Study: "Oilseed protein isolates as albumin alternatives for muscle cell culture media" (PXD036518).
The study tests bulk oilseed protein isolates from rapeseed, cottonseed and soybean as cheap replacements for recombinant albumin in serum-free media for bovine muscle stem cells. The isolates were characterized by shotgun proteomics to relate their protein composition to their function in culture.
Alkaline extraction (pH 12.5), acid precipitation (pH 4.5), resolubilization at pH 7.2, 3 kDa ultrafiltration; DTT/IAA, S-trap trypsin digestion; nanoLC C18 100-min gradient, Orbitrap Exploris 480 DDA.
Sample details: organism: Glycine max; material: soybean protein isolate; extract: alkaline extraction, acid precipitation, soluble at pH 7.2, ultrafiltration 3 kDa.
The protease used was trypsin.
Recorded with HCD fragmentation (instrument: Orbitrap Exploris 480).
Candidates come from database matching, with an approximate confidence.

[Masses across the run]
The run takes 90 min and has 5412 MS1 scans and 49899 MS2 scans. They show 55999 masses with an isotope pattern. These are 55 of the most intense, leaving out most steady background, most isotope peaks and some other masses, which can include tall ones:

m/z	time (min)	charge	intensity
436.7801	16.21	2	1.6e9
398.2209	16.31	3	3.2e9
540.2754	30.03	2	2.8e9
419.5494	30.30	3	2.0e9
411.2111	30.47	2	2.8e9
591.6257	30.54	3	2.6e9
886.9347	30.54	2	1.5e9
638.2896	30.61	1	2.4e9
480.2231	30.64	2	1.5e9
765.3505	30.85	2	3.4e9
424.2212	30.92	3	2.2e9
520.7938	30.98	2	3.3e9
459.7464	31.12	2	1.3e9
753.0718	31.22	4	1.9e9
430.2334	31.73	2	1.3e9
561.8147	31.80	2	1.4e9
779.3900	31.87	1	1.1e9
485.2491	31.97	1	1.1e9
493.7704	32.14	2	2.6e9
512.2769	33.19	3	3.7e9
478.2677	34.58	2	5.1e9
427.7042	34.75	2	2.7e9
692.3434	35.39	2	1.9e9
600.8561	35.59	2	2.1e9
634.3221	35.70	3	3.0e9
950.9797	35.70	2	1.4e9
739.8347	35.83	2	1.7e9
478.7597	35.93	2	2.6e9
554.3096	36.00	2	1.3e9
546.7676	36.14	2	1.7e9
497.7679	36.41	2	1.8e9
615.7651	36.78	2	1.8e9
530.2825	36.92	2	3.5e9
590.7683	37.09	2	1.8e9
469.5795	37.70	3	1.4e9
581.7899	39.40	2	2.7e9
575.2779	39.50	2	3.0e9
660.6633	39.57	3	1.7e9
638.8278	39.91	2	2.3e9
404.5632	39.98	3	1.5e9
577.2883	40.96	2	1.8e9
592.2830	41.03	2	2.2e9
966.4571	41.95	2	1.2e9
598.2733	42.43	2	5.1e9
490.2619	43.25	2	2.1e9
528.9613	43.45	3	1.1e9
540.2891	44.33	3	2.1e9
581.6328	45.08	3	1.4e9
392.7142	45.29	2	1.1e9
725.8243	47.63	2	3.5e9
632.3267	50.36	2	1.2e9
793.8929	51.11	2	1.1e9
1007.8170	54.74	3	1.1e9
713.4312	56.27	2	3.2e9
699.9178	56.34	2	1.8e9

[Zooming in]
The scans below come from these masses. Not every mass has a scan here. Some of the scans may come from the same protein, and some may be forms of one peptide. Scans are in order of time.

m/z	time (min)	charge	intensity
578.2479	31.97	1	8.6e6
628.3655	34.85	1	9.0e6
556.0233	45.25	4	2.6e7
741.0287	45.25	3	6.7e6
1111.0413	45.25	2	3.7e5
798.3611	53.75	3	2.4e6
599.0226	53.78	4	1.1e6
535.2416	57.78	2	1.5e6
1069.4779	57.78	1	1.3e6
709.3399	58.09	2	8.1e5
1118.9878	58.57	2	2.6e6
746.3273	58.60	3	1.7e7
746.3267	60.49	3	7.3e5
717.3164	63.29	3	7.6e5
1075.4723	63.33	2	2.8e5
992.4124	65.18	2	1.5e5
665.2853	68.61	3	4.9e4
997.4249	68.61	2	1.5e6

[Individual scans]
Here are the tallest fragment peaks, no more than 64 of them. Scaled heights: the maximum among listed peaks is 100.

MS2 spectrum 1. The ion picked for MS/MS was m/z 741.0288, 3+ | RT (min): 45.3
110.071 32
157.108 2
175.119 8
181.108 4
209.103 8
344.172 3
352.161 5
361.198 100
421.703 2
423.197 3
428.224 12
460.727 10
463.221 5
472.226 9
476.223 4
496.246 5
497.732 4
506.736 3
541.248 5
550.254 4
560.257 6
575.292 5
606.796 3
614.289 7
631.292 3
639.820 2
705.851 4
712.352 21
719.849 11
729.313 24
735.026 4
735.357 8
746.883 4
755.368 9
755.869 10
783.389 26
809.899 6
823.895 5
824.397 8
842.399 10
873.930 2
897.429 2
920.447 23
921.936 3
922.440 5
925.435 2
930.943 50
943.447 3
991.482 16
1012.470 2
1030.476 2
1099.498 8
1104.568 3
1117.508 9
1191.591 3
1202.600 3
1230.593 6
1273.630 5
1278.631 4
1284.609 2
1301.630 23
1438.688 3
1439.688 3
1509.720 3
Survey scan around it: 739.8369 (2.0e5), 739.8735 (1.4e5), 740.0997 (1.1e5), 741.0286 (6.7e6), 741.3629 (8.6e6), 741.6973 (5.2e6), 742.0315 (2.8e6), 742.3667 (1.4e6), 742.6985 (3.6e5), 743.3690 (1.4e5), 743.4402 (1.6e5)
Suggested sequence: RVGDADDITSSLAHAHVDWR 99%
Source protein: Seed maturation protein PM31 (PM31, Q9XET1)
Interpreted peaks: 361.198 y2, 930.943 b18²⁺, 110.071 imm(H), 783.389 y6, 729.313 b7, 1301.630 b13, 920.447 y7, 712.352 y5, 991.482 y8, 428.224 b4, 719.849 b14²⁺, 842.399 b8, 460.727 y7²⁺, 755.869 b15²⁺ iso1, 1117.508 b11, 755.368 b15²⁺, 472.226 b9²⁺, 1099.498 b11-H2O, 209.103 int(AH), 824.397 b16²⁺ iso1, 175.119 y1, 735.357 precursor-NH3³⁺, 614.289 b6, 1230.593 b12, 575.292 y4, 922.440 b18-H2O²⁺ iso1, 1273.630 a13, 496.246 y8²⁺, 352.161 int(HVD), 463.221 b9-H2O²⁺, 823.895 b16²⁺, 735.026 precursor-H2O³⁺, 476.223 y3, 550.254 b11-H2O²⁺, 181.108 int(AH-CO), 746.883 y13²⁺, 1278.631 y11, 423.197 int(AHVD), 1202.600 a12, 943.447 b9, 1439.688 b14 iso1, 921.936 b18-H2O²⁺, 344.172 y2-NH3, 1104.568 y9, 1438.688 b14, 1509.720 b15, 606.796 b12-H2O²⁺, 1191.591 y10, 506.736 b10-H2O²⁺, 897.429 y16²⁺, 1012.470 b10-H2O, 157.108 y1-H2O, 421.703 b8²⁺, 1030.476 b10, 639.820 y11²⁺, 1284.609 b13-NH3, 925.435 b9-H2O

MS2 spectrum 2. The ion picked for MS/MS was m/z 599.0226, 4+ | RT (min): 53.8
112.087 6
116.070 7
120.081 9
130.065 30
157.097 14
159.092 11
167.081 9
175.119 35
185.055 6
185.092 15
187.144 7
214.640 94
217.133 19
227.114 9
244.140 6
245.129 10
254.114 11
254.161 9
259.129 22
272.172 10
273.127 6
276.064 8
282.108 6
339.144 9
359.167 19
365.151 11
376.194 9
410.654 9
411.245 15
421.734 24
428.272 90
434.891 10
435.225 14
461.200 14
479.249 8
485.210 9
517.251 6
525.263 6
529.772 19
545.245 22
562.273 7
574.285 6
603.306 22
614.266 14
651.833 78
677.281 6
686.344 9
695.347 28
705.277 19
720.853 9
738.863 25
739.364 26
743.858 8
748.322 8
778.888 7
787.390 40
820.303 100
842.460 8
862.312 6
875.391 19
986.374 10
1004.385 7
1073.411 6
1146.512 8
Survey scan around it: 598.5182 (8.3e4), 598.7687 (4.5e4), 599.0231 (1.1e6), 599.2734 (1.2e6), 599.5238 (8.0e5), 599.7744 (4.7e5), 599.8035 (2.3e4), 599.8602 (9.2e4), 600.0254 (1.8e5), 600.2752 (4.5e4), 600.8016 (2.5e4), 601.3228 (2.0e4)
Suggested sequence: SRDWC[+57.0215]DPSSPFTDLWDPRR 99%
Source protein: Seed maturation protein PM31 (PM31, Q9XET1)
Interpreted peaks: 820.303 b6, 214.640 y3²⁺, 428.272 y3, 651.833 y10²⁺, 787.390 y13²⁺, 175.119 y1, 695.347 y11²⁺, 739.364 y12²⁺ iso1, 738.863 y12²⁺, 421.734 y6²⁺, 545.245 b4, 603.306 y9²⁺, 359.167 b3, 217.133 int(PF-CO), 529.772 y8²⁺, 705.277 b5, 411.245 y3-NH3, 185.092 int(PS), 461.200 int(PFTD), 435.225 y10³⁺ iso1, 157.097 int(PS-CO), 159.092 imm(W), 986.374 b8-H2O, 245.129 int(PF), 434.891 y10³⁺, 120.081 imm(F), 410.654 b6²⁺, 686.344 y11-H2O²⁺, 254.161 int(PR), 227.114 b2-NH3, 167.081 int(PS-H2O), 842.460 y6, 276.064 int(C[+57.0215]D), 479.249 y7²⁺, 1004.385 b8, 574.285 int(PFTDL), 525.263 y13³⁺, 273.127 b4²⁺, 112.087 imm(R-NH3), 677.281 a5, 517.251 a4, 1073.411 b9-H2O, 244.140 b2

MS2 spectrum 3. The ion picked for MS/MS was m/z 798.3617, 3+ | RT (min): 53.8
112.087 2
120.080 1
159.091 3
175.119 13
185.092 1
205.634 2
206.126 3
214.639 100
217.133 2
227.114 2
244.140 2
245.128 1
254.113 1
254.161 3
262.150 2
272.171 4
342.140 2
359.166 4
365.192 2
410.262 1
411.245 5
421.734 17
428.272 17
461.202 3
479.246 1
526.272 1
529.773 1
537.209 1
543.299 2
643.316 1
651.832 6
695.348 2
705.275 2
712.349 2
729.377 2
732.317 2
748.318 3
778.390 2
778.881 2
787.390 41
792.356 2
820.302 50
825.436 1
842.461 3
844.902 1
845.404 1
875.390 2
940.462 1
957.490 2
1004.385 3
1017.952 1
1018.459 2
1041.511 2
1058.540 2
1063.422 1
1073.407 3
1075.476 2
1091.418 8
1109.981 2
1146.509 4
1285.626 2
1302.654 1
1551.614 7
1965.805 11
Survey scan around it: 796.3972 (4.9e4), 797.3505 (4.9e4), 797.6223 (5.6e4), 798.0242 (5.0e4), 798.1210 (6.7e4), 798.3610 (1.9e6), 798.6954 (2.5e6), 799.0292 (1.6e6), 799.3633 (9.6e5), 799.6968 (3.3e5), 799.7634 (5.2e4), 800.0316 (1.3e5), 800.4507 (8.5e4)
Same neutral mass as scan 2, at another charge and at about the same time. Shared peaks include scan 2's y3²⁺, y6, y6²⁺, y7²⁺, y8²⁺, y10²⁺, y11²⁺ and y13²⁺.
Suggested sequence: SRDWC[+57.0215]DPSSPFTDLWDPRR 99%
Source protein: Seed maturation protein PM31 (PM31, Q9XET1)
Interpreted peaks: 214.639 y3²⁺, 820.302 b6, 787.390 y13²⁺, 428.272 y3, 421.734 y6²⁺, 175.119 y1, 1965.805 b16, 1091.418 b9, 1551.614 b13, 651.832 y10²⁺, 411.245 y3-NH3, 359.166 b3, 254.161 int(PR), 1073.407 b9-H2O, 461.202 int(PFTD), 159.091 imm(W), 206.126 y3-NH3²⁺, 842.461 y6, 1004.385 b8, 792.356 precursor-H2O³⁺, 227.114 b2-NH3, 729.377 y5, 712.349 y5-NH3, 543.299 y4, 778.881 y13-NH3²⁺, 1018.459 y16²⁺ iso1, 112.087 imm(R-NH3), 1041.511 y8-NH3, 1109.981 b18²⁺, 705.275 b5, 342.140 b3-NH3, 217.133 int(PF-CO), 695.348 y11²⁺, 778.390 y13-H2O²⁺, 1058.540 y8, 957.490 y7, 244.140 b2, 1285.626 y10-NH3, 1075.476 y17²⁺, 365.192 y5²⁺, 1063.422 a9, 1017.952 y16²⁺, 845.404 y14²⁺ iso1, 526.272 y4-NH3, 940.462 y7-NH3, 120.080 imm(F), 529.773 y8²⁺, 825.436 y6-NH3, 537.209 b9-H2O²⁺, 185.092 int(PS), 643.316 y10-NH3²⁺, 844.902 y14²⁺, 479.246 y7²⁺, 245.128 int(PF), 1302.654 y10, 410.262 y3-H2O

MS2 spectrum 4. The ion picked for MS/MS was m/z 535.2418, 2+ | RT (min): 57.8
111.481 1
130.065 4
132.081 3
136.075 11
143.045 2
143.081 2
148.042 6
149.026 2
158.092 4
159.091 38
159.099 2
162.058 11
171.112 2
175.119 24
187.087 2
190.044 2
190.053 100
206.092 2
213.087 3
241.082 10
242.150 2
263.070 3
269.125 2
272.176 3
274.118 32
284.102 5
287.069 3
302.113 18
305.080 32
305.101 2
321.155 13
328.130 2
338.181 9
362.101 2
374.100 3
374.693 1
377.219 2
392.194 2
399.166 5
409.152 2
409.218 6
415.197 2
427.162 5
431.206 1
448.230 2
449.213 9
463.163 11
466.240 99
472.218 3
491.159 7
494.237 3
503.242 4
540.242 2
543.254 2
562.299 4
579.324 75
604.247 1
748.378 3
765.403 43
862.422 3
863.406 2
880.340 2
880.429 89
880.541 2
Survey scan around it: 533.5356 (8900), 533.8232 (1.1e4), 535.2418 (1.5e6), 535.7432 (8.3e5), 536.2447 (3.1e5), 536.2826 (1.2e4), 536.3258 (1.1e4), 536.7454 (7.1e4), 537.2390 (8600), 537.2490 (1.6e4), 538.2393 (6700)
Suggested sequence: [+42.0106]-M[+15.9949]DWIGAYR 99%
Source protein: Seed maturation protein PM31 (PM31, Q9XET1)
Interpreted peaks: 190.053 b1, 466.240 y4, 880.429 y7, 579.324 y5, 765.403 y6, 159.091 imm(W), 305.080 b2, 274.118 int(DW-CO), 175.119 y1, 302.113 int(DW), 321.155 y2-NH3, 463.163 a3, 136.075 imm(Y), 162.058 a1, 241.082 b2-CH4SO, 449.213 y4-NH3, 338.181 y2, 491.159 b3, 409.218 y3, 427.162 b3-CH4SO, 503.242 precursor-CH4SO²⁺, 562.299 y5-NH3, 158.092 y1-NH3, 287.069 b2-H2O, 748.378 y6-NH3, 472.218 int(DWIG), 862.422 y7-H2O, 392.194 y3-NH3, 242.150 int(IGA), 863.406 y7-NH3, 415.197 int(DWI), 171.112 int(IG), 540.242 b4-CH4SO, 448.230 y4-H2O, 604.247 b4, 374.693 y6-NH3²⁺

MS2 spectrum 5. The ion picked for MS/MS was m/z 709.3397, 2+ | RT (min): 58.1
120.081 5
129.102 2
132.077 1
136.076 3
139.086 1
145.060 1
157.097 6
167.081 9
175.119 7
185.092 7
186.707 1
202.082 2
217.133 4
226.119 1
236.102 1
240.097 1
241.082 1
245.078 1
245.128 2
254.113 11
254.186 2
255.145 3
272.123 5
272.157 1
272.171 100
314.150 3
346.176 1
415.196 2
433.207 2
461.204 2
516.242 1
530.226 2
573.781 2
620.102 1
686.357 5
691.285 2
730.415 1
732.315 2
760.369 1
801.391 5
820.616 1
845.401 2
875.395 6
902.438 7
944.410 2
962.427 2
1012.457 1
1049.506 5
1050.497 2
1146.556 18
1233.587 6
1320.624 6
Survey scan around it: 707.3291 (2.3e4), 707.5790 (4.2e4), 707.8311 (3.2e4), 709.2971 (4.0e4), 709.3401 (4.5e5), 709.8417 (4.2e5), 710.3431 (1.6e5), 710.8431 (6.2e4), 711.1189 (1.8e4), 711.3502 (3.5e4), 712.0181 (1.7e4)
Suggested sequence: PSSPFTDLWDPR 99%
Source protein: Seed maturation protein PM31 (PM31, Q9XET1)
Interpreted peaks: 272.171 y2, 1146.556 y9, 254.113 b3-H2O, 167.081 b2-H2O, 175.119 y1, 185.092 b2, 902.438 y7, 1320.624 y11, 1233.587 y10, 157.097 a2, 1049.506 y8, 272.123 b3, 686.357 y5, 801.391 y6, 120.081 imm(F), 217.133 int(PF-CO), 255.145 y2-NH3, 461.204 int(PFTD), 245.128 int(PF), 573.781 y9²⁺, 415.196 int(DLW), 530.226 int(DLWD), 732.315 b7, 845.401 b8, 433.207 int(SPFT), 346.176 int(PFT), 516.242 b5, 760.369 int(PFTDLW)

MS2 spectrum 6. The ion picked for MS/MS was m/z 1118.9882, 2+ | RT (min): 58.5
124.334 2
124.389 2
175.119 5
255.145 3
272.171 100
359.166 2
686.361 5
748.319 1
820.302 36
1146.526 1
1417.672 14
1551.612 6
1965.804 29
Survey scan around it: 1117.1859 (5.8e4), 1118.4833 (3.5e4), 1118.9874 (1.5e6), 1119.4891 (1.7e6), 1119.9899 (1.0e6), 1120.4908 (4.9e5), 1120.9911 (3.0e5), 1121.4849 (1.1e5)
Compared with scan 2, this peptide measures about 156.10 Da lighter. Shared peaks include that scan's b3, b6 and y1. Moved by the same mass: scan 2's y3 to 272.171 (y2 here), y6 to 686.361 (y5 here).
Suggested sequence: SRDWC[+57.0215]DPSSPFTDLWDPR 90%
Source protein: Seed maturation protein PM31 (PM31, Q9XET1)
Interpreted peaks: 272.171 y2, 820.302 b6, 1965.804 b16, 1417.672 y12, 1551.612 b13, 175.119 y1, 686.361 y5, 255.145 y2-NH3, 359.166 b3

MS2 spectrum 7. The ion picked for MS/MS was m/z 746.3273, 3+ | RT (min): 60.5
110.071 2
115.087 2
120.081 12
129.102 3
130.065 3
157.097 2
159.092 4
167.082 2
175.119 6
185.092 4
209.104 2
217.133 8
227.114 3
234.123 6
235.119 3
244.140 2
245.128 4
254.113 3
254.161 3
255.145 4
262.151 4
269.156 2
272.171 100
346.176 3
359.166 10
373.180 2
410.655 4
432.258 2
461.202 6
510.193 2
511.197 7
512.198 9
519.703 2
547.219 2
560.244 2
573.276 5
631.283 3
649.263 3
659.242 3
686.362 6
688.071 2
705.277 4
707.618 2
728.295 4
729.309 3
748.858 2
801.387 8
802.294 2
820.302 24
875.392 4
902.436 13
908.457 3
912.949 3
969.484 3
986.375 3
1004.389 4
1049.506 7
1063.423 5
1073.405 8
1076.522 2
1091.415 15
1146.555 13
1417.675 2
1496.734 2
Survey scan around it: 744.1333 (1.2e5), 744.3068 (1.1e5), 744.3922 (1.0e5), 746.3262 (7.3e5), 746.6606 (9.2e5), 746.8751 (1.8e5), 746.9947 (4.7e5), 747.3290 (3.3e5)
The same neutral mass as scan 6, at another charge, but 2 min later. Recurring here: that scan's b3, b6, y1, y2, y5 and y12.
Suggested sequence: SRDWC[+57.0215]DPSSPFTDLWDPR 99%
Source protein: Seed maturation protein PM31 (PM31, Q9XET1)
Interpreted peaks: 272.171 y2, 820.302 b6, 1091.415 b9, 1146.555 y9, 902.436 y7, 120.081 imm(F), 359.166 b3, 801.387 y6, 1073.405 b9-H2O, 217.133 int(PF-CO), 1049.506 y8, 686.362 y5, 175.119 y1, 461.202 int(PFTD), 573.276 y4, 1063.423 a9, 245.128 int(PF), 705.277 b5, 159.092 imm(W), 185.092 int(PS), 1004.389 b8, 255.145 y2-NH3, 410.655 b6²⁺, 346.176 int(PFT), 986.375 b8-H2O, 227.114 b2-NH3, 254.161 y2-H2O, 244.140 b2, 157.097 int(PS-CO), 1417.675 y12, 167.082 int(PS-H2O), 802.294 b6-H2O

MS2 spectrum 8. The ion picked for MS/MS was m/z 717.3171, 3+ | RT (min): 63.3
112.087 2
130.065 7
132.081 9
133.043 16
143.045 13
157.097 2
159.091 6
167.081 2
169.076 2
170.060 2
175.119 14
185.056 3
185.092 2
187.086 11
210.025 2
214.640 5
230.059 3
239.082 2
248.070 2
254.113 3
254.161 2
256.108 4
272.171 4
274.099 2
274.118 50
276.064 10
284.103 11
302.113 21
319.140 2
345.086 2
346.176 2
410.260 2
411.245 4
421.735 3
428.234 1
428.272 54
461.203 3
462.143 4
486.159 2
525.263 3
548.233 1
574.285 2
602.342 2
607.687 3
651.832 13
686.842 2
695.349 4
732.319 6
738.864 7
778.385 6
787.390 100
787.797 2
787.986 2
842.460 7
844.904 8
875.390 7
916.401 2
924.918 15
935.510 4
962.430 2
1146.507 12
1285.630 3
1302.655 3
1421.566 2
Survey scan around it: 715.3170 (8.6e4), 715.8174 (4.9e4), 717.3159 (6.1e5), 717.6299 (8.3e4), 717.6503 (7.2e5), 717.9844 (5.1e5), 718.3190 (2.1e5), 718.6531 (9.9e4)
Compared with scan 2, the neutral mass is about 243.13 Da lighter. The peaks in common include that scan's y3, y3²⁺, y6, y6²⁺, y10²⁺, y11²⁺, y12²⁺ and y13²⁺. Shifted by that mass: scan 2's b4 to 302.113 (b2 here), b5 to 462.143 (b3 here).
Suggested sequence: DWC[+57.0215]DPSSPFTDLWDPRR 99%
Source protein: Seed maturation protein PM31 (PM31, Q9XET1)
Interpreted peaks: 787.390 y13²⁺, 428.272 y3, 274.118 a2, 302.113 b2, 133.043 imm(C(cam)), 924.918 y15²⁺, 175.119 y1, 651.832 y10²⁺, 284.103 b2-H2O, 276.064 int(C[+57.0215]D), 844.904 y14²⁺, 842.460 y6, 738.864 y12²⁺, 778.385 y13-H2O²⁺, 159.091 imm(W), 214.640 y3²⁺, 411.245 y3-NH3, 462.143 b3, 695.349 y11²⁺, 461.203 int(PFTD), 1285.630 y10-NH3, 1302.655 y10, 421.735 y6²⁺, 254.161 int(PR), 248.070 int(C[+57.0215]D-CO), 167.081 int(PS-H2O), 410.260 y3-H2O, 916.401 y15-NH3²⁺, 185.092 int(PS), 574.285 int(PFTDL), 346.176 int(PFT), 157.097 int(PS-CO), 112.087 imm(R-NH3), 1421.566 b12

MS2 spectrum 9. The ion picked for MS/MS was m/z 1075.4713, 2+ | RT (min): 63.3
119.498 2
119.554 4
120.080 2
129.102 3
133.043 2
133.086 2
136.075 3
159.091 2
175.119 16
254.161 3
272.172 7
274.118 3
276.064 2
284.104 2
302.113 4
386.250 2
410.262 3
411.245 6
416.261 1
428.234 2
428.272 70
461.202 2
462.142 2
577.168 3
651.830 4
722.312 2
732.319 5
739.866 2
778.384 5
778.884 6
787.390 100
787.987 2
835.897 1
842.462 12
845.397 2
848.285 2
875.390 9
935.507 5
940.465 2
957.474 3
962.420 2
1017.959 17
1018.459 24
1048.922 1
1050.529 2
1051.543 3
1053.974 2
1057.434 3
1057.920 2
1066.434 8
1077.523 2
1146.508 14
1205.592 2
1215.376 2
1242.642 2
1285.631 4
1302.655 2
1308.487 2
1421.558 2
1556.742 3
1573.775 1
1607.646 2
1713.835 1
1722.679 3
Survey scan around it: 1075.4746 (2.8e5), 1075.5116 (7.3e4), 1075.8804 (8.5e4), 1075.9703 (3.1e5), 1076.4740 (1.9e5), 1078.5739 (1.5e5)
The same neutral mass as scan 8, in a different charge state and at about the same time. The peaks in common include scan 8's b3, b12, y1, y3, y6, y10, y10²⁺ and y13²⁺.
Suggested sequence: DWC[+57.0215]DPSSPFTDLWDPRR 99%
Source protein: Seed maturation protein PM31 (PM31, Q9XET1)
Interpreted peaks: 787.390 y13²⁺, 428.272 y3, 1018.459 y16²⁺ iso1, 1017.959 y16²⁺, 175.119 y1, 842.462 y6, 411.245 y3-NH3, 778.884 y13-NH3²⁺, 778.384 y13-H2O²⁺, 651.830 y10²⁺, 302.113 b2, 1285.631 y10-NH3, 1722.679 b14, 254.161 int(PR), 274.118 a2, 1556.742 y13-NH3, 410.262 y3-H2O, 577.168 b4, 848.285 b7, 1607.646 b13, 1302.655 y10, 462.142 b3, 1421.558 b12, 120.080 imm(F), 461.202 int(PFTD), 940.465 y7-NH3, 284.104 b2-H2O, 1308.487 b11, 159.091 imm(W), 276.064 int(C[+57.0215]D), 133.043 imm(C(cam)), 1573.775 y13, 835.897 y14-H2O²⁺

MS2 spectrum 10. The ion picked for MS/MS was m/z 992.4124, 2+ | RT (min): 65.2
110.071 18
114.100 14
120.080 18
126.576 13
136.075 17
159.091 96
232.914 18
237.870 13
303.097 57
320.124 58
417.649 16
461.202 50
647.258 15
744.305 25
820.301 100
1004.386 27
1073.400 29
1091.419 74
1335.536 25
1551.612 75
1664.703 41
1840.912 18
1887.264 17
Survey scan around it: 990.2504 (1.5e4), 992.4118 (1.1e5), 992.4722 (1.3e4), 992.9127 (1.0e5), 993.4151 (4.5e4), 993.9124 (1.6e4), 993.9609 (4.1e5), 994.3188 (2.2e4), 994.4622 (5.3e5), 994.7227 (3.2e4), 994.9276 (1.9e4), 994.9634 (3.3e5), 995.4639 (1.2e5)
Relative to scan 7, the neutral mass is about 253.15 Da lighter. The peaks in common include that scan's b6, b8 and b9. Shifted by that mass: scan 7's y4 to 320.124 (y2 here).
Suggested sequence: SRDWC[+57.0215]DPSSPFTDLWD 90%
Source protein: Seed maturation protein PM31 (PM31, Q9XET1)
Interpreted peaks: 820.301 b6, 159.091 imm(W), 1551.612 b13, 1091.419 b9, 320.124 y2, 461.202 int(PFTD), 1664.703 b14, 1073.400 b9-H2O, 1004.386 b8, 1335.536 b11, 120.080 imm(F)

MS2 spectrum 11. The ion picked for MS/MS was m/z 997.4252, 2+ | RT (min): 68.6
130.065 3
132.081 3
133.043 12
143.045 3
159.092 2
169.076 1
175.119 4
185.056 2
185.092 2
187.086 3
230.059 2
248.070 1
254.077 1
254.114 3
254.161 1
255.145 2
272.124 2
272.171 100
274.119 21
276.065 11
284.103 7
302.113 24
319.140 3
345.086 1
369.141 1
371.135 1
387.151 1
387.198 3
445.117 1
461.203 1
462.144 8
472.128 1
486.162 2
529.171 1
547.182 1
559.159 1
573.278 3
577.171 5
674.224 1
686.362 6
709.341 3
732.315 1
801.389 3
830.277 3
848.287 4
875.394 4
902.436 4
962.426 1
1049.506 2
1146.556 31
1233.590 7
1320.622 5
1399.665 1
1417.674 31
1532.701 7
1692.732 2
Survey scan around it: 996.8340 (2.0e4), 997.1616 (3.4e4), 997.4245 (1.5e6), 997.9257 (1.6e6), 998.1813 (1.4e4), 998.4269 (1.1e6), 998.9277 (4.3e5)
Against scan 9, the neutral mass is about 156.09 Da lighter. Recurring here: scan 9's b2, b3, b4, b7 and y1. Moved by the same mass, divided by the ion's charge: that scan's y6 to 686.362 (y5 here), y10 to 1146.556 (y9 here), y13 to 1417.674 (y12 here), y13²⁺ to 709.341 (y12²⁺ here).
Suggested sequence: DWC[+57.0215]DPSSPFTDLWDPR 99%
Source protein: Seed maturation protein PM31 (PM31, Q9XET1)
Interpreted peaks: 272.171 y2, 1146.556 y9, 1417.674 y12, 302.113 b2, 274.119 a2, 133.043 imm(C(cam)), 276.065 int(C[+57.0215]D), 462.144 b3, 1532.701 y13, 284.103 b2-H2O, 1233.590 y10, 686.362 y5, 1320.622 y11, 577.171 b4, 175.119 y1, 848.287 b7, 902.436 y7, 801.389 y6, 254.114 int(PSS-H2O), 709.341 y12²⁺, 387.198 y3, 573.278 y4, 830.277 b7-H2O, 159.092 imm(W), 1049.506 y8, 185.092 int(PS), 255.145 y2-NH3, 1692.732 y14, 272.124 int(PSS), 461.203 int(PFTD), 674.224 b5, 1399.665 y12-H2O, 387.151 int(DPSS), 248.070 int(C[+57.0215]D-CO), 559.159 b4-H2O, 254.161 y2-H2O

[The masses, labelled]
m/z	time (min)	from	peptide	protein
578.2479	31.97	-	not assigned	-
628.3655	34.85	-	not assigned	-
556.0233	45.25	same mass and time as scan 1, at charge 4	RVGDADDITSSLAHAHVDWR	PM31
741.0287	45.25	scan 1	RVGDADDITSSLAHAHVDWR	PM31
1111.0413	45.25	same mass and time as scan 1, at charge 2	RVGDADDITSSLAHAHVDWR	PM31
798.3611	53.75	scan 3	SRDWC[+57.0215]DPSSPFTDLWDPRR	PM31
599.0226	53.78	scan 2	SRDWC[+57.0215]DPSSPFTDLWDPRR	PM31
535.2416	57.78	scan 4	[+42.0106]-M[+15.9949]DWIGAYR	PM31
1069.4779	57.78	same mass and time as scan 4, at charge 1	[+42.0106]-M[+15.9949]DWIGAYR	PM31
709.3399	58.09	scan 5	PSSPFTDLWDPR	PM31
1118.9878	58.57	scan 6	SRDWC[+57.0215]DPSSPFTDLWDPR	PM31
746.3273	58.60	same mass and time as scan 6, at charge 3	SRDWC[+57.0215]DPSSPFTDLWDPR	PM31
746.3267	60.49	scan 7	SRDWC[+57.0215]DPSSPFTDLWDPR	PM31
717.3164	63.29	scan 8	DWC[+57.0215]DPSSPFTDLWDPRR	PM31
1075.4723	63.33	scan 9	DWC[+57.0215]DPSSPFTDLWDPRR	PM31
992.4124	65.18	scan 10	SRDWC[+57.0215]DPSSPFTDLWD	PM31
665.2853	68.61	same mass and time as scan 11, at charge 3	DWC[+57.0215]DPSSPFTDLWDPR	PM31
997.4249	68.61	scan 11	DWC[+57.0215]DPSSPFTDLWDPR	PM31

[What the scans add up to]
- Scans 1, 2, 3, 4, 5, 6, 7, 8, 9, 10 and 11: 8 peptides of Seed maturation protein PM31 (PM31, Q9XET1). These scans cover residues 1-8 and 13-50 of its 153 residues.